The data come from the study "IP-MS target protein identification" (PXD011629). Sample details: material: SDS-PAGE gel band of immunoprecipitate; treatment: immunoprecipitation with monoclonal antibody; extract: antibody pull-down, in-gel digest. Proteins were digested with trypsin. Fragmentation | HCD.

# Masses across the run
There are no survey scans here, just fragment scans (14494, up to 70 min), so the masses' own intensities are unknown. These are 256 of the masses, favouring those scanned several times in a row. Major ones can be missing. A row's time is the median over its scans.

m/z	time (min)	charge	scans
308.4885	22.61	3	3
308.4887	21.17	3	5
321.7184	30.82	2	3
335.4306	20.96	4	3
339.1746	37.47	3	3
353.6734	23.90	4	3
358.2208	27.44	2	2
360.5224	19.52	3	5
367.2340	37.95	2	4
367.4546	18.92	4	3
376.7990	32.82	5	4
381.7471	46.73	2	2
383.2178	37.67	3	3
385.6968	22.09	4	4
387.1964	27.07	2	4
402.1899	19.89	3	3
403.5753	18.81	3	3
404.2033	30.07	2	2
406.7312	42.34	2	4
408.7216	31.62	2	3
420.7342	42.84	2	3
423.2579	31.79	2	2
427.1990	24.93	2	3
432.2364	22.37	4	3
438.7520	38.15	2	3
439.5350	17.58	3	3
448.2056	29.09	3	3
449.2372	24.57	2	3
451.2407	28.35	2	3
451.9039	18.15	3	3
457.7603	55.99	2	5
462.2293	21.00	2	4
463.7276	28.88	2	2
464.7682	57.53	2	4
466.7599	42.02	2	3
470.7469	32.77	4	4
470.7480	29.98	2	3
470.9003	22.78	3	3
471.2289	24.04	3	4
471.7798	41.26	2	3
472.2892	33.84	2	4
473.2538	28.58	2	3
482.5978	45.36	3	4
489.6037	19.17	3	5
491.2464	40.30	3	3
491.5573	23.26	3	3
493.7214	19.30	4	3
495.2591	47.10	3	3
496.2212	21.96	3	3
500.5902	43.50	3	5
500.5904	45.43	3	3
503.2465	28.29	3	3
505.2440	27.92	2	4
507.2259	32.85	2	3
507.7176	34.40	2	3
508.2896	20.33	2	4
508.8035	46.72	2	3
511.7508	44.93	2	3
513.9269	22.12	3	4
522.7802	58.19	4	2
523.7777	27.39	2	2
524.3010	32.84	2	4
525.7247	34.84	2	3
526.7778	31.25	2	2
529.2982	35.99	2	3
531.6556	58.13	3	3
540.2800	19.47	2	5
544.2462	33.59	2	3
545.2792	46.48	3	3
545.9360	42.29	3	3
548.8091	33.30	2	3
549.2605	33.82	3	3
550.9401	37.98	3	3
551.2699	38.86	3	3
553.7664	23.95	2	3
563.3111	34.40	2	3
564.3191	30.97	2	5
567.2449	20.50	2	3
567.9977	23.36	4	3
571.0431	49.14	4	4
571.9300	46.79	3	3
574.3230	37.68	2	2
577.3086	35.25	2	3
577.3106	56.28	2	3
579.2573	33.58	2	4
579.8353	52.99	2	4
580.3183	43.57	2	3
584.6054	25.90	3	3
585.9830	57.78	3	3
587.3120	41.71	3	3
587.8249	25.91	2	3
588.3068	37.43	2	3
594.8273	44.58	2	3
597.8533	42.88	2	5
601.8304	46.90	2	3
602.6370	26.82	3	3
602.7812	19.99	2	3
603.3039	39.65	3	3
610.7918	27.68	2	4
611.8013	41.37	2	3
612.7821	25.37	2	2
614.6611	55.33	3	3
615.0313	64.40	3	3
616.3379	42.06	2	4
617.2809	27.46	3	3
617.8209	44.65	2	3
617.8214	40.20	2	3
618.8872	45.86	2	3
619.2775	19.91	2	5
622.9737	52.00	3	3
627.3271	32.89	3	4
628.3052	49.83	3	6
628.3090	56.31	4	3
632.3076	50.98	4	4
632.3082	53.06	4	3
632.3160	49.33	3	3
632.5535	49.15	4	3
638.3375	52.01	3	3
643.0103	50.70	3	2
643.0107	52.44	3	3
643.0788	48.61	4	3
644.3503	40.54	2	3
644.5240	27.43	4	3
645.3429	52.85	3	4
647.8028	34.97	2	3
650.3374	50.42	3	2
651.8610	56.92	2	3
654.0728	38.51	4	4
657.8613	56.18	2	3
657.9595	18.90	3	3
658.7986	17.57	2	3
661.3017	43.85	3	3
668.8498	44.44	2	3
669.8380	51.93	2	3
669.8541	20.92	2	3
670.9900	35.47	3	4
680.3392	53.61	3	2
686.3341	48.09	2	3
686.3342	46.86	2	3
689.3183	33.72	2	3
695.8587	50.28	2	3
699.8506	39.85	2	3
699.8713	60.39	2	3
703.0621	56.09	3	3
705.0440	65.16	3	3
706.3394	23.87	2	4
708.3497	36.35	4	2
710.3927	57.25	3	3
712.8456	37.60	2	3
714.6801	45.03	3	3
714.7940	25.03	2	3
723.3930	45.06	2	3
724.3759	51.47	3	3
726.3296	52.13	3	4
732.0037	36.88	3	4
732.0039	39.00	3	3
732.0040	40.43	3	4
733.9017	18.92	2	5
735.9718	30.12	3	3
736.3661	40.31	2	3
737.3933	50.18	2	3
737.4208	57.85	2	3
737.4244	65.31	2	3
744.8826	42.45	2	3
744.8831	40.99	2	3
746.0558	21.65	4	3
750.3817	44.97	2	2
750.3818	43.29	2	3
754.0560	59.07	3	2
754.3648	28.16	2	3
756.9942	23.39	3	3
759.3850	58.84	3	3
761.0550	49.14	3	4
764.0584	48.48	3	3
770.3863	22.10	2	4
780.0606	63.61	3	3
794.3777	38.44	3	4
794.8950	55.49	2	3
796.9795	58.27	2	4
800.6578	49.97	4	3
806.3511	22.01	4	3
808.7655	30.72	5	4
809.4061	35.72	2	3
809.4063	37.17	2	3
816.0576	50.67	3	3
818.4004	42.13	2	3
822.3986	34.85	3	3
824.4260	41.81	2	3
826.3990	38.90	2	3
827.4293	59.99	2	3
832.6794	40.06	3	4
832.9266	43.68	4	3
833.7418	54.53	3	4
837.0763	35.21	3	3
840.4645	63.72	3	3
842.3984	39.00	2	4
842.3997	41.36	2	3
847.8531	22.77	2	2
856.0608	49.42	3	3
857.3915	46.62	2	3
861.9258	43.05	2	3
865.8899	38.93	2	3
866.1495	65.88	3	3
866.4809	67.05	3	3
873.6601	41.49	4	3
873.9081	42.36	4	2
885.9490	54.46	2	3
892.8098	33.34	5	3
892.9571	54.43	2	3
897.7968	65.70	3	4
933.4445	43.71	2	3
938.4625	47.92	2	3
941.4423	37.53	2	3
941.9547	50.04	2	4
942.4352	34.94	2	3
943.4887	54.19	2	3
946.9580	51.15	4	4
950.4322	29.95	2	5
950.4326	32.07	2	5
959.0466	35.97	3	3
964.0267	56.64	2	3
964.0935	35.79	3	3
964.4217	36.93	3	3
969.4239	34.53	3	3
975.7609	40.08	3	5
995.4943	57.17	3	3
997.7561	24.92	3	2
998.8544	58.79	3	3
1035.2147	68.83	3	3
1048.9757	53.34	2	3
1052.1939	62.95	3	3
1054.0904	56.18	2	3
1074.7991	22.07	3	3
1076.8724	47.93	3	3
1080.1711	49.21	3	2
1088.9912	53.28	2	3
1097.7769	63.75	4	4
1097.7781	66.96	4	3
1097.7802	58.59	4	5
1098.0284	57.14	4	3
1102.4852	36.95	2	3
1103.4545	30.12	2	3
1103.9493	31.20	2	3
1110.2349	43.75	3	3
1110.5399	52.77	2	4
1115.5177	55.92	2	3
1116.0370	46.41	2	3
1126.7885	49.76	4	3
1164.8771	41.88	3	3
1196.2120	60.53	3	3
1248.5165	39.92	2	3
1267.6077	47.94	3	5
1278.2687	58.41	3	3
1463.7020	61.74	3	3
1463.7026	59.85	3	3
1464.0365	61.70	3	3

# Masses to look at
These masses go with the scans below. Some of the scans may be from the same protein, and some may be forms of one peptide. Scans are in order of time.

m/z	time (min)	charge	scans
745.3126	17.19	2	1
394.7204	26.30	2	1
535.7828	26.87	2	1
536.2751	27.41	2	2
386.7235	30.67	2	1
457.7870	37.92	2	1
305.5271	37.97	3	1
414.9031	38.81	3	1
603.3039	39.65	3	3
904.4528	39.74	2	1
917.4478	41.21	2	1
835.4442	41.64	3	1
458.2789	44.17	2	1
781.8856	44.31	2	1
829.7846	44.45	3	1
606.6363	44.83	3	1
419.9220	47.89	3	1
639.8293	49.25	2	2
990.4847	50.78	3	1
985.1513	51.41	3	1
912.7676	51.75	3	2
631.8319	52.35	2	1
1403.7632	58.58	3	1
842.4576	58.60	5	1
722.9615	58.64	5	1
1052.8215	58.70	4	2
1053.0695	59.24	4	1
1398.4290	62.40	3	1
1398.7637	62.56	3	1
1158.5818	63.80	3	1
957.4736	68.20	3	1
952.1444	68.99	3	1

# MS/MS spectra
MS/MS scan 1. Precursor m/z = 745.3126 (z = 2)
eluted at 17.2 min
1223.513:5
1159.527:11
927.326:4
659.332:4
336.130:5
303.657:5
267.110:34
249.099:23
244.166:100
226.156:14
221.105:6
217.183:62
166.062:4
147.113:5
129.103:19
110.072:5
Putative IDs: {"EHSEM(+15.99)SNNVSDPK": "90%"}
Marked peaks: [(110.072, "immonium H"), (129.103, "y_1-H2O"), (147.113, "y_1"), (226.156, "y_2-H2O"), (244.166, "y_2"), (249.099, "b_2-H2O"), (267.110, "b_2"), (336.130, "b_3-H2O"), (659.332, "y_6"), (927.326, "b_8-H2O"), (1159.527, "y_11-CH4SO")]

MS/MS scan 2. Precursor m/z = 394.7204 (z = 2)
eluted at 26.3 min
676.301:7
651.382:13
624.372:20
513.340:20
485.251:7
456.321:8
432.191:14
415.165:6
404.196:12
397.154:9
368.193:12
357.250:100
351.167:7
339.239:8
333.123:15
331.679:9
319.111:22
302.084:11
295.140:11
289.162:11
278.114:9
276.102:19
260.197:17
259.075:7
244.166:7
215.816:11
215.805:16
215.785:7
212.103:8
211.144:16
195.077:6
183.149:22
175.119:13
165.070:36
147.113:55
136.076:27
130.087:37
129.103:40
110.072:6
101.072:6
Putative IDs: {"M(+15.99)QGVPLK": "99%"}
Marked peaks: [(101.072, "immonium Q"), (129.103, "y_1-H2O"), (130.087, "y_1-NH3"), (147.113, "y_1"), (183.149, "PL-CO internal"), (211.144, "PL internal"), (212.103, "b_2-CH4SO"), (259.075, "b_2-NH3"), (260.197, "y_2"), (276.102, "b_2"), (333.123, "b_3"), (339.239, "y_3-H2O"), (357.250, "y_3"), (368.193, "b_4-CH4SO"), (404.196, "a_4"), (415.165, "b_4-NH3"), (432.191, "b_4"), (456.321, "y_4"), (513.340, "y_5"), (624.372, "y_6-NH3")]

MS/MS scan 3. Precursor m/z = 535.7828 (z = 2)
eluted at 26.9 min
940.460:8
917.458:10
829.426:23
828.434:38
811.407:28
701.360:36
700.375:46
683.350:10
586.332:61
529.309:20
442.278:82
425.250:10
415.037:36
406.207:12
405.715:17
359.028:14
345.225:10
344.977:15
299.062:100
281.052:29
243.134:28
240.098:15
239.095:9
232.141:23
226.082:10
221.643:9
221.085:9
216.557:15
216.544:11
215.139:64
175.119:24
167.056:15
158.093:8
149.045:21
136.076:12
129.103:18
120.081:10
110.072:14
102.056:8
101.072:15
Putative IDs: {"LEQNGSPLGR": "99%"}
Marked peaks: [(101.072, "immonium Q"), (102.056, "immonium E"), (158.093, "y_1-NH3"), (175.119, "y_1"), (215.139, "a_2"), (232.141, "y_2"), (243.134, "b_2"), (345.225, "y_3"), (405.715, "y_8-H2O^2+"), (406.207, "y_8-NH3^2+"), (425.250, "y_4-NH3"), (442.278, "y_4"), (529.309, "y_5"), (586.332, "y_6"), (683.350, "y_7-NH3"), (700.375, "y_7"), (811.407, "y_8-NH3"), (828.434, "y_8")]

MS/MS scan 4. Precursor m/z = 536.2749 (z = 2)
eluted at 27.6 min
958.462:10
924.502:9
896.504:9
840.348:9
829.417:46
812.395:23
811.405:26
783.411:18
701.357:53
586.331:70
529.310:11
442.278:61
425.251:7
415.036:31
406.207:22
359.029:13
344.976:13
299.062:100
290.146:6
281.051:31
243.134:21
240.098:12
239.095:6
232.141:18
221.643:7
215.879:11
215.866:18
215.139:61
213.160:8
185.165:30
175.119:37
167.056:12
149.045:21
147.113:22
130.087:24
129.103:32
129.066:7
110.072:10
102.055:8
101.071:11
Relative to scan 3, the neutral mass is about 0.98 Da heavier. Shared peaks include scan 3's b_2, y_1, y_2, y_4, y_5 and y_6. Shifted by that mass: that scan's y_7 to 701.357, y_8 to 829.417.
Putative IDs: {"LEQN(+0.98)GSPLGR": "99%"}
Marked peaks: [(101.071, "immonium Q"), (102.055, "immonium E"), (175.119, "y_1"), (215.139, "a_2"), (232.141, "y_2"), (243.134, "b_2"), (406.207, "y_8-H2O^2+"), (425.251, "y_4-NH3"), (442.278, "y_4"), (529.310, "y_5"), (586.331, "y_6"), (701.357, "y_7"), (811.405, "y_8-H2O"), (812.395, "y_8-NH3"), (829.417, "y_8"), (958.462, "y_9")]

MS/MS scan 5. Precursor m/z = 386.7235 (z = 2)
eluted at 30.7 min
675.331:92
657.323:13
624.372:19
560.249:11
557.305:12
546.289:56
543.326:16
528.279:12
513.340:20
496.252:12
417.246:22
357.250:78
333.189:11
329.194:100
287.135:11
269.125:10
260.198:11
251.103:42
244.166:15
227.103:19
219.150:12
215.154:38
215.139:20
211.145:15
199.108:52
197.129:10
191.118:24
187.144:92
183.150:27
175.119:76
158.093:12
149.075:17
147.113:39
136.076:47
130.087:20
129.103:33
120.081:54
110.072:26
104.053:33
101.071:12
Against scan 2, this peptide measures about 15.99 Da lighter. Recurring here: that scan's y_1, y_2, y_3 and y_5.
Putative IDs: {"MQGVPLK": "98%"}
Marked peaks: [(101.071, "immonium Q"), (104.053, "immonium M"), (129.103, "y_1-H2O"), (130.087, "y_1-NH3"), (147.113, "y_1"), (260.198, "y_2"), (357.250, "y_3"), (513.340, "y_5"), (624.372, "y_6-NH3")]

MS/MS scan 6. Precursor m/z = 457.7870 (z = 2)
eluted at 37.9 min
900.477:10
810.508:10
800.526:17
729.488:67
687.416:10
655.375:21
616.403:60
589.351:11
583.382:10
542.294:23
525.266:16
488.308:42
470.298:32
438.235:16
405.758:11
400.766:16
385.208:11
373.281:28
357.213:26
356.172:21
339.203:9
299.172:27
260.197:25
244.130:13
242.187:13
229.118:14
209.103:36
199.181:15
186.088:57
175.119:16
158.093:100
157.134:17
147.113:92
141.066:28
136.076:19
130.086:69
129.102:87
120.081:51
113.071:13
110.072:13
Putative IDs: {"NALKDLLK": "99%"}
Marked peaks: [(129.102, "y_1-H2O"), (130.086, "y_1-NH3"), (147.113, "y_1"), (158.093, "a_2"), (186.088, "b_2"), (229.118, "DL internal"), (242.187, "y_2-H2O"), (244.130, "KD internal"), (260.197, "y_2"), (299.172, "b_3"), (357.213, "LKD internal"), (373.281, "y_3"), (400.766, "y_7^2+"), (470.298, "y_4-H2O"), (488.308, "y_4"), (525.266, "b_5-NH3"), (542.294, "b_5"), (616.403, "y_5"), (655.375, "b_6"), (729.488, "y_6"), (800.526, "y_7")]

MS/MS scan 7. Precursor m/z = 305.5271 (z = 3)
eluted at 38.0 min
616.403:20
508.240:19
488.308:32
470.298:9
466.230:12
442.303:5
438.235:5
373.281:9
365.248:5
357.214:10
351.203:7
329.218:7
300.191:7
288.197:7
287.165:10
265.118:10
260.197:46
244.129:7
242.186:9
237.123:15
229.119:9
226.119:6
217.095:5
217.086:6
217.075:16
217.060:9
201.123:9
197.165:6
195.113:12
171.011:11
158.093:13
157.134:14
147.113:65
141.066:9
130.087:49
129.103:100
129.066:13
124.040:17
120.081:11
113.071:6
The same neutral mass as scan 6, at another charge and at about the same time. Recurring here: that scan's y_1, y_2, y_3, y_4 and y_5.
Putative IDs: {"NALKDLLK": "99%"}
Marked peaks: [(129.103, "y_1-H2O"), (130.087, "y_1-NH3"), (147.113, "y_1"), (158.093, "a_2"), (242.186, "y_2-H2O"), (260.197, "y_2"), (300.191, "y_5-NH3^2+"), (357.214, "LKD internal"), (365.248, "y_6^2+"), (373.281, "y_3"), (470.298, "y_4-H2O"), (488.308, "y_4"), (616.403, "y_5")]

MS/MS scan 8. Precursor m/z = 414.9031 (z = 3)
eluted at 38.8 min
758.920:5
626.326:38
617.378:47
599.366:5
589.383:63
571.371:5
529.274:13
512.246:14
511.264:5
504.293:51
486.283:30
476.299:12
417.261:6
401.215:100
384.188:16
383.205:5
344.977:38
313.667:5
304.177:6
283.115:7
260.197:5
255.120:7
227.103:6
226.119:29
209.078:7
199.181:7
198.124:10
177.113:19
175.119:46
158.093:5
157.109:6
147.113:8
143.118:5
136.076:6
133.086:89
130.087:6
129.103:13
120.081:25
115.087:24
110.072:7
Putative IDs: {"RFLSLPQPER": "99%"}
Marked peaks: [(120.081, "immonium F"), (157.109, "y_1-H2O"), (158.093, "y_1-NH3"), (175.119, "y_1"), (198.124, "PQ-CO internal"), (226.119, "PQ internal"), (227.103, "PE internal"), (304.177, "b_2"), (313.667, "y_5^2+"), (383.205, "y_3-H2O"), (384.188, "y_3-NH3"), (401.215, "y_3"), (417.261, "b_3"), (476.299, "a_4"), (486.283, "b_4-H2O"), (504.293, "b_4"), (511.264, "y_4-H2O"), (512.246, "y_4-NH3"), (529.274, "y_4"), (589.383, "a_5"), (599.366, "b_5-H2O"), (617.378, "b_5"), (626.326, "y_5")]

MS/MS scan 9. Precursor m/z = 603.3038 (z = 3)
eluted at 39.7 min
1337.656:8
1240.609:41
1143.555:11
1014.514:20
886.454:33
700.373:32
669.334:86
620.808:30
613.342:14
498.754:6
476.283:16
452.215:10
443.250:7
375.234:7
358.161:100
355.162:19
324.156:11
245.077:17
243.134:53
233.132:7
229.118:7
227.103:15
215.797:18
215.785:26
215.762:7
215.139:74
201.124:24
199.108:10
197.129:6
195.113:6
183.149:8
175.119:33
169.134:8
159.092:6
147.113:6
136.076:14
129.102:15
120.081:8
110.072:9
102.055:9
Putative IDs: {"LEDLPPEQWSHTTVR": "99%"}
Marked peaks: [(102.055, "immonium E"), (110.072, "immonium H"), (159.092, "immonium W"), (175.119, "y_1"), (195.113, "PP internal"), (199.108, "PE-CO internal"), (201.124, "TV internal"), (215.139, "a_2"), (227.103, "PE internal"), (229.118, "DL internal"), (243.134, "b_2"), (245.077, "ED internal"), (324.156, "PPE internal"), (355.162, "PEQ internal"), (358.161, "b_3"), (375.234, "y_3"), (452.215, "PPEQ internal"), (476.283, "y_4"), (498.754, "y_8-H2O^2+"), (613.342, "y_5"), (620.808, "y_10^2+"), (669.334, "y_11^2+"), (700.373, "y_6"), (886.454, "y_7"), (1014.514, "y_8"), (1143.555, "y_9"), (1240.609, "y_10"), (1337.656, "y_11")]

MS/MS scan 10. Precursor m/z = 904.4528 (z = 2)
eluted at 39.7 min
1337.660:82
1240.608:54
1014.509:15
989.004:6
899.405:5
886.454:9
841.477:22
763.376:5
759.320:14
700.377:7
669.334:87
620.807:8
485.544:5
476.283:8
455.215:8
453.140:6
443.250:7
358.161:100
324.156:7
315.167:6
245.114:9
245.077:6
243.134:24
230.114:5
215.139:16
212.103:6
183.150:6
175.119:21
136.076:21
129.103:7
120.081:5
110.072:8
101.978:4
Same neutral mass as scan 9, at another charge and at about the same time. Recurring here: scan 9's y_4, y_6, y_7, y_8, y_10, y_10^2+, y_11 and y_11^2+.
Putative IDs: {"LEDLPPEQWSHTTVR": "95%", "LEDLPPEQWTHSTVR": "5%"}
Different peptides fit this precursor.
Marked peaks, assuming the first: [(110.072, "immonium H"), (175.119, "y_1"), (215.139, "a_2"), (243.134, "b_2"), (245.077, "ED internal"), (324.156, "PPE internal"), (358.161, "b_3"), (455.215, "EDLP internal"), (476.283, "y_4"), (620.807, "y_10^2+"), (669.334, "y_11^2+"), (700.377, "y_6"), (886.454, "y_7"), (1014.509, "y_8"), (1240.608, "y_10"), (1337.660, "y_11")]

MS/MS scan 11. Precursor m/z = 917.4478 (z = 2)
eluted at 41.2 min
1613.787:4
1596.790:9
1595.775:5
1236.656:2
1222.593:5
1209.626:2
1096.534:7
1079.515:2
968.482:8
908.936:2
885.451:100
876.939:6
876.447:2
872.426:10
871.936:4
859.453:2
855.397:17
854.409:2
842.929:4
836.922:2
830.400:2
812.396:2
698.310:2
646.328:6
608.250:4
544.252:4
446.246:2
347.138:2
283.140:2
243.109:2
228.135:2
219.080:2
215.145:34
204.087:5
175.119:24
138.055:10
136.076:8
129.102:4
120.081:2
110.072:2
Putative IDs: {"AM(+15.99)QNFLQLPEAERDR": "99%"}
Marked peaks: [(120.081, "immonium F"), (175.119, "y_1"), (219.080, "b_2"), (283.140, "b_3-CH4SO"), (347.138, "b_3"), (446.246, "y_3"), (544.252, "b_5-CH4SO"), (608.250, "b_5"), (646.328, "y_5"), (698.310, "PEAERD internal"), (830.400, "b_14^2+"), (854.409, "y_7-H2O"), (855.397, "y_7-NH3"), (872.426, "y_7"), (885.451, "precursor-CH4SO^2+"), (908.936, "precursor-NH3^2+"), (968.482, "y_8-NH3"), (1096.534, "y_9-NH3"), (1209.626, "y_10-NH3"), (1595.775, "b_14-CH4SO"), (1596.790, "b_14-CH4SO 13C")]

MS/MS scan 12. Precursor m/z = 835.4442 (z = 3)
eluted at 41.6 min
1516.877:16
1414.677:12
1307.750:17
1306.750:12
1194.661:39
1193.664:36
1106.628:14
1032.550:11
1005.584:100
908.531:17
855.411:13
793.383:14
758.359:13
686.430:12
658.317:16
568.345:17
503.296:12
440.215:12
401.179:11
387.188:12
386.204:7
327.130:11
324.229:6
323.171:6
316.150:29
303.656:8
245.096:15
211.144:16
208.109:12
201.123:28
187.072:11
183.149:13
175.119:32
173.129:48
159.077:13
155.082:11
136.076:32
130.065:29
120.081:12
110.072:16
Putative IDs: {"SLN(+0.98)AASAM(+15.99)GPAPLISTPPSRPPQVK": "90%"}
Marked peaks: [(155.082, "GP internal"), (159.077, "AS internal"), (173.129, "a_2"), (183.149, "PL-CO internal"), (187.072, "N(+0.98)A internal"), (201.123, "b_2"), (211.144, "PL internal"), (316.150, "b_3"), (323.171, "PPQ internal"), (324.229, "PLI internal"), (387.188, "b_4"), (440.215, "b_5-H2O"), (503.296, "y_9^2+"), (568.345, "y_5"), (908.531, "y_8"), (1005.584, "y_9"), (1106.628, "y_10"), (1193.664, "y_11"), (1194.661, "y_11 13C"), (1306.750, "y_12"), (1307.750, "y_12 13C"), (1516.877, "y_14")]

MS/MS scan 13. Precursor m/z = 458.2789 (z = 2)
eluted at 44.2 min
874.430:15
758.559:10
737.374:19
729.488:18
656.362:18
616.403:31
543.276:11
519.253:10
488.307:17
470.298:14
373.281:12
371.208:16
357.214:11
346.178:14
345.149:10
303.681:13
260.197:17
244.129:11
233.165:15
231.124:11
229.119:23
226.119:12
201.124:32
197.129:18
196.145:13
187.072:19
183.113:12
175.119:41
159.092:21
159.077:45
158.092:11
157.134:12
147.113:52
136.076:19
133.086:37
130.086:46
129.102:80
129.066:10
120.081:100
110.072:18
Compared with scan 7, this peptide measures about 0.98 Da heavier. The peaks in common include scan 7's y_1, y_2, y_3, y_4 and y_5.
Putative IDs: {"N(+0.98)ALKDLLK": "95%"}
Marked peaks: [(129.102, "y_1-H2O"), (130.086, "y_1-NH3"), (147.113, "y_1"), (159.077, "a_2"), (187.072, "b_2"), (260.197, "y_2"), (357.214, "LKD internal"), (373.281, "y_3"), (470.298, "y_4-H2O"), (488.307, "y_4"), (543.276, "b_5"), (616.403, "y_5"), (656.362, "b_6"), (729.488, "y_6")]

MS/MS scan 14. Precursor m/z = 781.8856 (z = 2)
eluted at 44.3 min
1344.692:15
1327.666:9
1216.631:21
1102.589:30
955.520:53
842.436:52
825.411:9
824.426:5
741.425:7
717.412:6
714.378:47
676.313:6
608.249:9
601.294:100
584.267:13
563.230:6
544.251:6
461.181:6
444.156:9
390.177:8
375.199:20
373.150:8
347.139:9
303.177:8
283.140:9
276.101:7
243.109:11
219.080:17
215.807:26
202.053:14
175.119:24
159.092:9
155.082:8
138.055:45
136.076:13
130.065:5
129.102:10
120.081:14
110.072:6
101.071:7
Against scan 11, this peptide measures about 271.12 Da lighter. The peaks in common include that scan's b_2, b_3, b_5 and y_1. Moved by the same mass: that scan's y_5 to 375.199 (y_3 here), y_7 to 601.294 (y_5 here).
Putative IDs: {"AM(+15.99)QNFLQLPEAER": "99%"}
Marked peaks: [(101.071, "immonium Q"), (120.081, "immonium F"), (155.082, "b_2-CH4SO"), (175.119, "y_1"), (219.080, "b_2"), (243.109, "QN internal"), (276.101, "M(+15.99)Q internal"), (283.140, "b_3-CH4SO"), (347.139, "b_3"), (375.199, "y_3"), (390.177, "QNF internal"), (444.156, "b_4-NH3"), (461.181, "b_4"), (544.251, "b_5-CH4SO"), (584.267, "y_5-NH3"), (601.294, "y_5"), (608.249, "b_5"), (714.378, "y_6"), (824.426, "y_7-H2O"), (825.411, "y_7-NH3"), (842.436, "y_7"), (955.520, "y_8"), (1102.589, "y_9"), (1216.631, "y_10"), (1327.666, "y_11-NH3"), (1344.692, "y_11")]

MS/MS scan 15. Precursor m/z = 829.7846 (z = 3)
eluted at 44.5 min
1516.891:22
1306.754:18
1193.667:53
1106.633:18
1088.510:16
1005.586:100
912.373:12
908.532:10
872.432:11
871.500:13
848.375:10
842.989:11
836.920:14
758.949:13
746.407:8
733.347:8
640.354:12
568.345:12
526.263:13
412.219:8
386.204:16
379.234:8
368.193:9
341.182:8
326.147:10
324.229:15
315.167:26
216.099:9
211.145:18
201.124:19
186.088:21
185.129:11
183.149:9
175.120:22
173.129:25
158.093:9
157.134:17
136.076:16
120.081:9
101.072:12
Against scan 12, the neutral mass is about 16.98 Da lighter. Recurring here: scan 12's b_2, y_5, y_8, y_9, y_10, y_11, y_12 and y_14.
Putative IDs: {"SLNAASAMGPAPLISTPPSRPPQVK": "99%"}
Marked peaks: [(101.072, "immonium Q"), (158.093, "NA-CO internal"), (173.129, "a_2"), (183.149, "PL-CO internal"), (186.088, "NA internal"), (201.124, "b_2"), (211.145, "PL internal"), (315.167, "b_3"), (324.229, "PLI internal"), (368.193, "b_4-H2O"), (379.234, "PAPL internal"), (386.204, "b_4"), (526.263, "b_6-H2O"), (568.345, "y_5"), (758.949, "y_14^2+"), (842.989, "y_16^2+"), (871.500, "y_17^2+"), (908.532, "y_8"), (1005.586, "y_9"), (1106.633, "y_10"), (1193.667, "y_11"), (1306.754, "y_12"), (1516.891, "y_14")]

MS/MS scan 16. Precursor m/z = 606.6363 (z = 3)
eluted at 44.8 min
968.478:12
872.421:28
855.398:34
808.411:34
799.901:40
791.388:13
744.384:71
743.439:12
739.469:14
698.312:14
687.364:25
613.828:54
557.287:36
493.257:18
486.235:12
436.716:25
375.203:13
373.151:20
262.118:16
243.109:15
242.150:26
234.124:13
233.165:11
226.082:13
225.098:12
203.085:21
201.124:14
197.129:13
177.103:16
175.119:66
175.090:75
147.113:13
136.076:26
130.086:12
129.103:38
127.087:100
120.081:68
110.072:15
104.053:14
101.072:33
Compared with scan 11, the neutral mass is about 15.99 Da lighter. Recurring here: that scan's y_1 and y_7. Shifted by that mass: scan 11's b_2 to 203.085.
Putative IDs: {"AMQNFLQLPEAERDR": "99%"}
Marked peaks: [(101.072, "immonium Q"), (104.053, "immonium M"), (120.081, "immonium F"), (175.090, "a_2"), (175.119, "y_1"), (203.085, "b_2"), (234.124, "NF-CO internal"), (242.150, "LQ internal"), (243.109, "QN internal"), (262.118, "NF internal"), (375.203, "NFL internal"), (436.716, "y_7^2+"), (493.257, "y_8^2+"), (557.287, "y_9^2+"), (613.828, "y_10^2+"), (687.364, "y_11^2+"), (698.312, "PEAERD internal"), (744.384, "y_12^2+"), (799.901, "y_13-NH3^2+"), (808.411, "y_13^2+"), (855.398, "y_7-NH3"), (872.421, "y_7"), (968.478, "y_8-NH3")]

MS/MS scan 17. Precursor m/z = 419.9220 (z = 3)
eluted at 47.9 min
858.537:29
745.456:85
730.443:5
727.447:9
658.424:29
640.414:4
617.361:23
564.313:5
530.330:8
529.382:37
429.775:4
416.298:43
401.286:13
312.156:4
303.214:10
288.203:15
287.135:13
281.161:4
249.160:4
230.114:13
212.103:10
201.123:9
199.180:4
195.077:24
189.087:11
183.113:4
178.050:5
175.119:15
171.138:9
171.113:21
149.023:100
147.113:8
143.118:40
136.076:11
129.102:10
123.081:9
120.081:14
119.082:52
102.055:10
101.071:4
Putative IDs: {"TQGLLSEILRK": "99%"}
Marked peaks: [(101.071, "immonium Q"), (102.055, "immonium E"), (129.102, "y_1-H2O"), (143.118, "GL-CO internal"), (147.113, "y_1"), (171.113, "GL internal"), (183.113, "LS-H2O internal"), (201.123, "LS internal"), (212.103, "b_2-H2O"), (230.114, "b_2"), (287.135, "b_3"), (303.214, "y_2"), (416.298, "y_3"), (429.775, "y_7^2+"), (529.382, "y_4"), (640.414, "y_5-H2O"), (658.424, "y_5"), (727.447, "y_6-H2O"), (745.456, "y_6"), (858.537, "y_7")]

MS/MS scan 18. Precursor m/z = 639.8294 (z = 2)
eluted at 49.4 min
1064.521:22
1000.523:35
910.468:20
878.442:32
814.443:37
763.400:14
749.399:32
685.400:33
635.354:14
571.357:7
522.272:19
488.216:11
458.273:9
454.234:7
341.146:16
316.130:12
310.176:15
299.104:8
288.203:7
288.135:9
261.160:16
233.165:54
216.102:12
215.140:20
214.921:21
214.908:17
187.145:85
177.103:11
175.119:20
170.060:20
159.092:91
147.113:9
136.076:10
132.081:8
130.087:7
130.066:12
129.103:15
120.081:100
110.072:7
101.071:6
Putative IDs: {"TLWENLSM(+15.99)IR": "99%"}
Marked peaks: [(159.092, "immonium W"), (175.119, "y_1"), (187.145, "a_2"), (215.140, "b_2"), (288.203, "y_2"), (458.273, "y_4-CH4SO"), (522.272, "y_4"), (571.357, "y_5-CH4SO"), (635.354, "y_5"), (685.400, "y_6-CH4SO"), (749.399, "y_6"), (814.443, "y_7-CH4SO"), (878.442, "y_7"), (1000.523, "y_8-CH4SO"), (1064.521, "y_8")]

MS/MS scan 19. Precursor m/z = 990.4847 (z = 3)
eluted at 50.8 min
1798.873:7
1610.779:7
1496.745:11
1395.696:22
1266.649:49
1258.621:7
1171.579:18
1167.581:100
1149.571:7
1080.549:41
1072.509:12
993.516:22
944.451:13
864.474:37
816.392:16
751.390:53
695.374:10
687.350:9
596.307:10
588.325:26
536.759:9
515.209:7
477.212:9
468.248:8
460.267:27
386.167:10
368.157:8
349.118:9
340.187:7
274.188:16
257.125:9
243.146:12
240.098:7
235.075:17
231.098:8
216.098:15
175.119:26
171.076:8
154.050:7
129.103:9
Putative IDs: {"SM(+15.99)NKPLEQQVSTNTEVSSEIYQWVR": "99%"}
Marked peaks: [(171.076, "b_2-CH4SO"), (175.119, "y_1"), (216.098, "TN internal"), (231.098, "TE internal"), (235.075, "b_2"), (243.146, "NK internal"), (257.125, "QQ internal"), (274.188, "y_2"), (340.187, "PLE internal"), (349.118, "b_3"), (368.157, "EQQ-H2O internal"), (386.167, "EQQ internal"), (460.267, "y_3"), (468.248, "PLEQ internal"), (477.212, "b_4"), (536.759, "b_9^2+"), (588.325, "y_4"), (596.307, "PLEQQ internal"), (687.350, "b_6"), (695.374, "PLEQQV internal"), (751.390, "y_5"), (816.392, "b_7"), (864.474, "y_6"), (944.451, "b_8"), (993.516, "y_7"), (1072.509, "b_9"), (1080.549, "y_8"), (1149.571, "y_9-H2O"), (1167.581, "y_9"), (1171.579, "b_10"), (1258.621, "b_11"), (1266.649, "y_10"), (1395.696, "y_11"), (1496.745, "y_12"), (1610.779, "y_13"), (1798.873, "y_15")]

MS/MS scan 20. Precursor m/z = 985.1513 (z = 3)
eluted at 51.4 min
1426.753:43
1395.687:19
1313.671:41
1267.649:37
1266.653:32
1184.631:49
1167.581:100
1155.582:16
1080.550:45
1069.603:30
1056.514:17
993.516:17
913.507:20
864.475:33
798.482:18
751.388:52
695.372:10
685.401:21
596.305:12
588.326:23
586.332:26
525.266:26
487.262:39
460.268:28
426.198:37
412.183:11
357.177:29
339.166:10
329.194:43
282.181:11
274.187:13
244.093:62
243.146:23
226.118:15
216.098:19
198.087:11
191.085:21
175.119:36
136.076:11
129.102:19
Compared with scan 19, this peptide measures about 16.00 Da lighter. The peaks in common include that scan's y_4, y_5, y_6, y_7, y_8, y_9, y_10 and y_11. Moved by the same mass: scan 19's b_9 to 1056.514, b_10 to 1155.582.
Putative IDs: {"SMNKPLEQQVSTNTEVSSEIYQWVR": "99%"}
Marked peaks: [(136.076, "immonium Y"), (175.119, "y_1"), (191.085, "a_2"), (198.087, "TN-H2O internal"), (216.098, "TN internal"), (243.146, "NK internal"), (274.187, "y_2"), (460.268, "y_3"), (588.326, "y_4"), (596.305, "PLEQQ internal"), (695.372, "PLEQQV internal"), (751.388, "y_5"), (864.475, "y_6"), (993.516, "y_7"), (1056.514, "b_9"), (1080.550, "y_8"), (1155.582, "b_10"), (1167.581, "y_9"), (1266.653, "y_10"), (1267.649, "y_10 13C"), (1395.687, "y_11")]

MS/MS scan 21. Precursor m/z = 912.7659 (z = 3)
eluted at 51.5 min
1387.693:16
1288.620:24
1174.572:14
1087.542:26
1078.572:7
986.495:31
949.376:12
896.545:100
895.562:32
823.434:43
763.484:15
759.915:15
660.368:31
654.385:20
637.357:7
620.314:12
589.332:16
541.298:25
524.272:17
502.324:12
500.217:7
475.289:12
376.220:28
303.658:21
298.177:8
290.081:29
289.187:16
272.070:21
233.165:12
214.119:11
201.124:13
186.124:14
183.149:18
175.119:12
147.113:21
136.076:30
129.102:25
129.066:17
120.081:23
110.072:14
Putative IDs: {"EC(+57.02)PLSQSM(+15.99)ISSIVNSTYYANVSAAK": "99%"}
Marked peaks: [(129.102, "y_1-H2O"), (136.076, "immonium Y"), (147.113, "y_1"), (186.124, "VN-CO internal"), (201.124, "y_2-NH3"), (214.119, "VN internal"), (272.070, "b_2-H2O"), (289.187, "y_3"), (290.081, "b_2"), (298.177, "PLS internal"), (376.220, "y_4"), (475.289, "y_5"), (500.217, "b_4"), (589.332, "y_6"), (660.368, "y_7"), (823.434, "y_8"), (949.376, "b_8"), (986.495, "y_9"), (1087.542, "y_10"), (1174.572, "y_11"), (1288.620, "y_12"), (1387.693, "y_13")]

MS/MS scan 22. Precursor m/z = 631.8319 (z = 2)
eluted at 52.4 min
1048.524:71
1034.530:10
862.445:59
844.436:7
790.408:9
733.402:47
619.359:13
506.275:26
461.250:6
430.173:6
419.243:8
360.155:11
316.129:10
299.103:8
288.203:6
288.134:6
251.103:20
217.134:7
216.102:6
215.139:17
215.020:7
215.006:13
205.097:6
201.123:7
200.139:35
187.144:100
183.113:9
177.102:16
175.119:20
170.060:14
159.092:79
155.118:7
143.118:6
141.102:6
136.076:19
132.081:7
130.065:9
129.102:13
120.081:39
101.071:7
Relative to scan 18, the neutral mass is about 15.99 Da lighter. Shared peaks include scan 18's b_2, y_1 and y_2. Moved by the same mass: scan 18's y_4 to 506.275, y_5 to 619.359, y_6 to 733.402, y_7 to 862.445, y_8 to 1048.524.
Putative IDs: {"TLWENLSMIR": "99%"}
Marked peaks: [(159.092, "immonium W"), (175.119, "y_1"), (183.113, "LS-H2O internal"), (187.144, "a_2"), (201.123, "LS internal"), (215.139, "b_2"), (288.134, "WE-CO internal"), (288.203, "y_2"), (316.129, "WE internal"), (419.243, "y_3"), (430.173, "WEN internal"), (506.275, "y_4"), (619.359, "y_5"), (733.402, "y_6"), (862.445, "y_7"), (1048.524, "y_8")]

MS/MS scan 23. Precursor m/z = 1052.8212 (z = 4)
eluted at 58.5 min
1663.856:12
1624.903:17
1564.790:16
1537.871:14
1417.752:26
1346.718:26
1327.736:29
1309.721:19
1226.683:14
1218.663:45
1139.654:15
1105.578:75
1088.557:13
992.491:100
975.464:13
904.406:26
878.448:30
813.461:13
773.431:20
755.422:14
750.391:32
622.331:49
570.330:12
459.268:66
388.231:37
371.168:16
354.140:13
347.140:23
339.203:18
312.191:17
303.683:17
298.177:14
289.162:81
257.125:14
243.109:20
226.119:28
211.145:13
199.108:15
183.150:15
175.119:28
Putative IDs: {"TPLPNLHPGLVSTPISPQLVNQQLVM(+15.99)AQLLNQQYAVNR": "99%"}
Marked peaks: [(175.119, "y_1"), (183.150, "PL-CO internal"), (199.108, "b_2"), (211.145, "PL internal"), (226.119, "PQ internal"), (243.109, "NQ internal"), (257.125, "QQ internal"), (289.162, "y_2"), (298.177, "PIS internal"), (312.191, "b_3"), (339.203, "PQL internal"), (347.140, "M(+15.99)AQ internal"), (371.168, "NQQ internal"), (388.231, "y_3"), (459.268, "y_4"), (570.330, "b_11^2+"), (622.331, "y_5"), (750.391, "y_6"), (755.422, "b_7-H2O"), (773.431, "b_7"), (878.448, "y_7"), (975.464, "y_8-NH3"), (992.491, "y_8"), (1088.557, "y_9-NH3"), (1105.578, "y_9"), (1139.654, "b_11"), (1218.663, "y_10"), (1226.683, "b_12"), (1309.721, "b_13-H2O"), (1327.736, "b_13"), (1346.718, "y_11"), (1417.752, "y_12"), (1537.871, "b_15"), (1564.790, "y_13"), (1624.903, "b_16"), (1663.856, "y_14")]

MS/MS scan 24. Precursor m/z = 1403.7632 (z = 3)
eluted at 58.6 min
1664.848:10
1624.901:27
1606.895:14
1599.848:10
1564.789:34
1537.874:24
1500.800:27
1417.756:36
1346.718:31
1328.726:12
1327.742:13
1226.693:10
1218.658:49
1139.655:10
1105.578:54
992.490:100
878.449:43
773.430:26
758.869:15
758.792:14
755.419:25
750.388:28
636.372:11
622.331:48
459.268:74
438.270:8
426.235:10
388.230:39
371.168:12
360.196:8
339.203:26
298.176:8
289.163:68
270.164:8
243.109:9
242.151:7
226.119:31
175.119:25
Putative IDs: {"TPLPNLHPGLVSTPISPQLVNQQLVM(+15.99)AQLLNQQYAVNR selected as M+1": "95%"}
Marked peaks: [(175.119, "y_1"), (226.119, "PQ internal"), (242.151, "QL internal"), (243.109, "NQ internal"), (289.163, "y_2"), (298.176, "PIS internal"), (339.203, "PQL internal"), (360.196, "LVM(+15.99) internal"), (371.168, "NQQ internal"), (388.230, "y_3"), (426.235, "ISPQ internal"), (438.270, "LPNL internal"), (459.268, "y_4"), (622.331, "y_5"), (636.372, "b_6"), (750.388, "y_6"), (755.419, "b_7-H2O"), (773.430, "b_7"), (878.449, "y_7"), (992.490, "y_8"), (1105.578, "y_9"), (1139.655, "b_11"), (1218.658, "y_10"), (1226.693, "b_12"), (1327.742, "b_13"), (1346.718, "y_11"), (1417.756, "y_12"), (1500.800, "y_13-CH4SO"), (1537.874, "b_15"), (1564.789, "y_13"), (1606.895, "b_16-H2O"), (1624.901, "b_16")]

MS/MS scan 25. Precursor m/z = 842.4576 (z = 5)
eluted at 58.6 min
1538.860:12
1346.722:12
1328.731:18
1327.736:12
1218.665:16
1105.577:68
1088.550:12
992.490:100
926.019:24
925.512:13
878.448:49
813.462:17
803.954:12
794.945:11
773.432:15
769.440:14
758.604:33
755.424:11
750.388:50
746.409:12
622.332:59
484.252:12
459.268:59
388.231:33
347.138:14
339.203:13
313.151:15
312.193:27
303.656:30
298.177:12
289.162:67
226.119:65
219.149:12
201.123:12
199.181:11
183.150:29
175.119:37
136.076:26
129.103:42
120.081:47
The same neutral mass as scan 23, in a different charge state and at about the same time. The peaks in common include scan 23's y_4, y_5, y_6, y_7, y_8, y_9, y_10 and y_11.
Putative IDs: {"TPLPNLHPGLVSTPISPQLVNQQLVM(+15.99)AQLLNQQYAVNR": "90%"}
Marked peaks: [(136.076, "immonium Y"), (175.119, "y_1"), (201.123, "IS internal"), (226.119, "PQ internal"), (289.162, "y_2"), (298.177, "PIS internal"), (312.193, "b_3"), (313.151, "SPQ internal"), (339.203, "PQL internal"), (347.138, "M(+15.99)AQ internal"), (388.231, "y_3"), (459.268, "y_4"), (484.252, "NQQL internal"), (622.332, "y_5"), (750.388, "y_6"), (755.424, "b_7-H2O"), (769.440, "b_15^2+"), (773.432, "b_7"), (803.954, "b_16-H2O^2+"), (878.448, "y_7"), (925.512, "b_18^2+"), (926.019, "b_18^2+ 13C"), (992.490, "y_8"), (1088.550, "y_9-NH3"), (1105.577, "y_9"), (1218.665, "y_10"), (1327.736, "b_13"), (1328.731, "b_13 13C"), (1346.722, "y_11")]

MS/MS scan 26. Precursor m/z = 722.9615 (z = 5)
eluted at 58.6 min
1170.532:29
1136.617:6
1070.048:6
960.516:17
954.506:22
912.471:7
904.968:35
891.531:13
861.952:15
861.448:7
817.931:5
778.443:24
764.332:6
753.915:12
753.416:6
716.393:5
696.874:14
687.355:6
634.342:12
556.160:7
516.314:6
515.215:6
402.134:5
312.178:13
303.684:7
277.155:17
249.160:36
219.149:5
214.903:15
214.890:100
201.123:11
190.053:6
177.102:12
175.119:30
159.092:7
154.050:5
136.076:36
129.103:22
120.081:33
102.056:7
Putative IDs: {"SM(+15.99)NKPLEQQVSTNTEVSSEIYQWVRDELKR": "90%"}
Marked peaks: [(102.056, "immonium E"), (136.076, "immonium Y"), (159.092, "immonium W"), (175.119, "y_1"), (687.355, "b_6"), (696.874, "y_10^2+"), (753.416, "y_11^2+"), (817.931, "y_12^2+"), (861.448, "y_13^2+"), (904.968, "y_14^2+"), (954.506, "y_15^2+")]

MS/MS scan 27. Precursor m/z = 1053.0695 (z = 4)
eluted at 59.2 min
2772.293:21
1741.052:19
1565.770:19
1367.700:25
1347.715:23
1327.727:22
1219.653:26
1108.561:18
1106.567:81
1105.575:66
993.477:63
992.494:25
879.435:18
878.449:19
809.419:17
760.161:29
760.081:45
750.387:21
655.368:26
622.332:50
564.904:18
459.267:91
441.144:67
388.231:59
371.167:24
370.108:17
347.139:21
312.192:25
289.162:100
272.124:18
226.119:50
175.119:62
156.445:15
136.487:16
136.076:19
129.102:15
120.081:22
Against scan 23, this peptide measures about 0.99 Da heavier. Recurring here: scan 23's b_13, y_1, y_2, y_3, y_4, y_5, y_6 and y_7. Moved by the same mass: scan 23's y_8 to 993.477, y_9 to 1106.567, y_10 to 1219.653, y_11 to 1347.715, y_13 to 1565.770.
Putative IDs: {"TPLPNLHPGLVSTPISPQLVNQQLVM(+15.99)AQLLN(+0.98)QQYAVNR": "75%", "TPLPNLHPGLVSTPISPQLVNQQLVM(+15.99)AQLLNQ(+0.98)QYAVNR": "10%"}
Localization is not certain.
Marked peaks, assuming the first: [(136.076, "immonium Y"), (175.119, "y_1"), (226.119, "PQ internal"), (289.162, "y_2"), (312.192, "b_3"), (347.139, "M(+15.99)AQ internal"), (371.167, "NQQ internal"), (388.231, "y_3"), (459.267, "y_4"), (622.332, "y_5"), (655.368, "b_13-H2O^2+"), (750.387, "y_6"), (878.449, "y_7"), (993.477, "y_8"), (1106.567, "y_9"), (1219.653, "y_10"), (1327.727, "b_13"), (1347.715, "y_11"), (1565.770, "y_13")]

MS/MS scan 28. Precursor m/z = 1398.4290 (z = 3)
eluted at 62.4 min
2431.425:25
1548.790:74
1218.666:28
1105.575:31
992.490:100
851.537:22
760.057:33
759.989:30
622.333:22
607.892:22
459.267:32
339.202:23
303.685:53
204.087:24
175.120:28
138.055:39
Putative IDs: {"TPLPNLHPGLVSTPISPQLVNQQLVMAQLLNQQYAVNR selected as M+1": "55%"}
Marked peaks: [(175.120, "y_1"), (339.202, "PQL internal"), (459.267, "y_4"), (622.333, "y_5"), (992.490, "y_8"), (1105.575, "y_9"), (1218.666, "y_10"), (1548.790, "y_13")]

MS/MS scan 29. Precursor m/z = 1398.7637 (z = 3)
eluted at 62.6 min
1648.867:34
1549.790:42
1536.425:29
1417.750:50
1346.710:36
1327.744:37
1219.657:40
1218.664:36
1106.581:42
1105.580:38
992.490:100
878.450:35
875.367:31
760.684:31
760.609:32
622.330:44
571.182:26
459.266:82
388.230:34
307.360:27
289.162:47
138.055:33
Putative IDs: {"TPLPNLHPGLVSTPISPQLVNQQLVMAQLLNQQYAVNR selected as M+2": "85%"}
Marked peaks: [(289.162, "y_2"), (388.230, "y_3"), (459.266, "y_4"), (622.330, "y_5"), (878.450, "y_7"), (992.490, "y_8"), (1105.580, "y_9"), (1106.581, "y_9 13C"), (1218.664, "y_10"), (1219.657, "y_10 13C"), (1327.744, "b_13"), (1346.710, "y_11"), (1417.750, "y_12")]

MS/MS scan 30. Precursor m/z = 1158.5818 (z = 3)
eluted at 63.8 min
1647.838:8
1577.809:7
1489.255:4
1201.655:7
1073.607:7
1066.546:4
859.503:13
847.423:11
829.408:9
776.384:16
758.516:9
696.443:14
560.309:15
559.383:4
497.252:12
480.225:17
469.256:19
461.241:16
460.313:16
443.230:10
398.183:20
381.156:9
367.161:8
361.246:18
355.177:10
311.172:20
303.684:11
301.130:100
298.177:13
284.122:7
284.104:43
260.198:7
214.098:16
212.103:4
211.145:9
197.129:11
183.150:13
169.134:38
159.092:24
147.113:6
Putative IDs: {"WNPVPLSYVTDAPDATVADM(+15.99)LQDVYHVVTLK": "90%"}
Marked peaks: [(147.113, "y_1"), (159.092, "immonium W"), (169.134, "PV-CO internal"), (183.150, "PL-CO internal"), (197.129, "PV internal"), (211.145, "PL internal"), (212.103, "NP internal"), (260.198, "y_2"), (284.104, "b_2-NH3"), (284.122, "DAP internal"), (298.177, "PLS internal"), (301.130, "b_2"), (311.172, "NPV internal"), (361.246, "y_3"), (381.156, "b_3-NH3"), (398.183, "b_3"), (460.313, "y_4"), (461.241, "PLSY internal"), (469.256, "a_4"), (480.225, "b_4-NH3"), (497.252, "b_4"), (559.383, "y_5"), (560.309, "PLSYV internal"), (696.443, "y_6"), (859.503, "y_7"), (1073.607, "y_9"), (1201.655, "y_10"), (1489.255, "y_27^2+"), (1647.838, "y_14")]

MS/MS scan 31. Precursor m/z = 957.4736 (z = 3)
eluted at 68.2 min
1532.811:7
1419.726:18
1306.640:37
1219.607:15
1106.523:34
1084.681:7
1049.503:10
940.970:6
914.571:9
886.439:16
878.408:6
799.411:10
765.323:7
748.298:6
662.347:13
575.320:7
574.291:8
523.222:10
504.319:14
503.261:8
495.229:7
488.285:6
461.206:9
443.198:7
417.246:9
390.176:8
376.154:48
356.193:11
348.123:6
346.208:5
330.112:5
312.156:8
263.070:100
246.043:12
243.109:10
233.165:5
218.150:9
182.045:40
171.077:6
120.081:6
Putative IDs: {"DM(+15.99)LFNQLIEM(+15.99)ALLSLGYSHSSAAQAK": "99%"}
Marked peaks: [(120.081, "immonium F"), (218.150, "y_2"), (243.109, "NQ internal"), (263.070, "b_2"), (312.156, "b_3-CH4SO"), (330.112, "EM(+15.99)A-H2O internal"), (346.208, "y_3"), (348.123, "EM(+15.99)A internal"), (356.193, "NQL internal"), (376.154, "b_3"), (390.176, "FNQ internal"), (417.246, "y_4"), (461.206, "IEM(+15.99)A internal"), (488.285, "y_5"), (495.229, "a_4"), (503.261, "LFNQ internal"), (523.222, "b_4"), (575.320, "y_6"), (662.347, "y_7"), (748.298, "b_6-NH3"), (765.323, "b_6"), (799.411, "y_8"), (878.408, "b_7"), (886.439, "y_9"), (1049.503, "y_10"), (1106.523, "y_11"), (1219.607, "y_12"), (1306.640, "y_13"), (1419.726, "y_14"), (1532.811, "y_15")]

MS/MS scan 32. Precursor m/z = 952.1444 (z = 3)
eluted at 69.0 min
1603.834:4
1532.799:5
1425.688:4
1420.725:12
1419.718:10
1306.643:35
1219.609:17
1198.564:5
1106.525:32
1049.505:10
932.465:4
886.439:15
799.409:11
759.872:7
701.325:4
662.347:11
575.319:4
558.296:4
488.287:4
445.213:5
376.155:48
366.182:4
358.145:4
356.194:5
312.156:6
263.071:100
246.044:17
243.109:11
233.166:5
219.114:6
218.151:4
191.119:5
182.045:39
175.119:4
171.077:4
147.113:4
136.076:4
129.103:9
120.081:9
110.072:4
Against scan 31, the neutral mass is about 15.99 Da lighter. The peaks in common include scan 31's y_8, y_9, y_10, y_11, y_12, y_13, y_14 and y_15.
Putative IDs: {"DM(+15.99)LFNQLIEMALLSLGYSHSSAAQAK": "99%"}
Marked peaks: [(110.072, "immonium H"), (120.081, "immonium F"), (129.103, "y_1-H2O"), (136.076, "immonium Y"), (147.113, "y_1"), (218.151, "y_2"), (243.109, "NQ internal"), (263.071, "b_2"), (312.156, "b_3-CH4SO"), (356.194, "NQL internal"), (358.145, "b_3-H2O"), (376.155, "b_3"), (445.213, "IEMA internal"), (488.287, "y_5"), (575.319, "y_6"), (662.347, "y_7"), (701.325, "b_6-CH4SO"), (799.409, "y_8"), (886.439, "y_9"), (932.465, "y_18^2+"), (1049.505, "y_10"), (1106.525, "y_11"), (1219.609, "y_12"), (1306.643, "y_13"), (1419.718, "y_14"), (1420.725, "y_14 13C"), (1532.799, "y_15"), (1603.834, "y_16")]

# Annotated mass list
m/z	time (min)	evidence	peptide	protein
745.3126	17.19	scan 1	EHSEM(+15.99)SNNVSDPK	SATB1
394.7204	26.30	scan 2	M(+15.99)QGVPLK	SATB1
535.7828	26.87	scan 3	LEQNGSPLGR	SATB1
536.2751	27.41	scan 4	LEQN(+0.98)GSPLGR	SATB1
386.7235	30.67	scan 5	MQGVPLK	SATB1
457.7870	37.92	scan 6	NALKDLLK	SATB1
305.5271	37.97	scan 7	NALKDLLK	SATB1
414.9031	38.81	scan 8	RFLSLPQPER	SATB1
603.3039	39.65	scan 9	LEDLPPEQWSHTTVR	SATB1
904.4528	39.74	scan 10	LEDLPPEQWSHTTVR	SATB1
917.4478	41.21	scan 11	AM(+15.99)QNFLQLPEAERDR	SATB1
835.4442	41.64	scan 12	SLN(+0.98)AASAM(+15.99)GPAPLISTPPSRPPQVK	SATB1
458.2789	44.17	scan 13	N(+0.98)ALKDLLK	SATB1
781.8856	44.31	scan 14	AM(+15.99)QNFLQLPEAER	SATB1
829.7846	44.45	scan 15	SLNAASAMGPAPLISTPPSRPPQVK	SATB1
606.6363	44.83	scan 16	AMQNFLQLPEAERDR	SATB1
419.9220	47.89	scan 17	TQGLLSEILRK	SATB1 (or a close relative)
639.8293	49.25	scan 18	TLWENLSM(+15.99)IR	SATB1
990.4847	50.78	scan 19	SM(+15.99)NKPLEQQVSTNTEVSSEIYQWVR	SATB1
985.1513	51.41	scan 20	SMNKPLEQQVSTNTEVSSEIYQWVR	SATB1
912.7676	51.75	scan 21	EC(+57.02)PLSQSM(+15.99)ISSIVNSTYYANVSAAK	SATB1
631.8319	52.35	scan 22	TLWENLSMIR	SATB1
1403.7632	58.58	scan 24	TPLPNLHPGLVSTPISPQLVNQQLVM(+15.99)AQLLNQQYAVNR selected as M+1	SATB1
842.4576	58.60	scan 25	TPLPNLHPGLVSTPISPQLVNQQLVM(+15.99)AQLLNQQYAVNR	SATB1
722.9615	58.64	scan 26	SM(+15.99)NKPLEQQVSTNTEVSSEIYQWVRDELKR	SATB1
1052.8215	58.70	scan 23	TPLPNLHPGLVSTPISPQLVNQQLVM(+15.99)AQLLNQQYAVNR	SATB1
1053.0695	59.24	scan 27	TPLPNLHPGLVSTPISPQLVNQQLVM(+15.99)AQLLN(+0.98)QQYAVNR (site uncertain)	SATB1
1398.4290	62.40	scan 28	TPLPNLHPGLVSTPISPQLVNQQLVMAQLLNQQYAVNR selected as M+1 (uncertain)	SATB1, if the peptide is right
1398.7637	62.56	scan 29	TPLPNLHPGLVSTPISPQLVNQQLVMAQLLNQQYAVNR selected as M+2	SATB1
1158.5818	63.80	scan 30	WNPVPLSYVTDAPDATVADM(+15.99)LQDVYHVVTLK	SATB1
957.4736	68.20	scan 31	DM(+15.99)LFNQLIEM(+15.99)ALLSLGYSHSSAAQAK	SATB1
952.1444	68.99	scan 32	DM(+15.99)LFNQLIEMALLSLGYSHSSAAQAK	SATB1

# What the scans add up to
- Scans 1, 2, 3, 4, 5, 6, 7, 8, 9, 10, 11, 12, 13, 14, 15, 16, 17, 18, 19, 20, 21, 22, 23, 24, 25, 26, 27, 29, 30, 31 and 32: 17 peptides of DNA-binding protein SATB1 (SATB1, Q01826, Homo sapiens). These scans cover residues 12-24, 33-42, 52-58, 104-129, 137-167, 176-198, 208-232, 298-335, 356-385, 401-411, 428-442, 451-475 and 544-563 of its 763 residues. 1 of the peptides could also come from a close relative. Scan 28 may belong here too.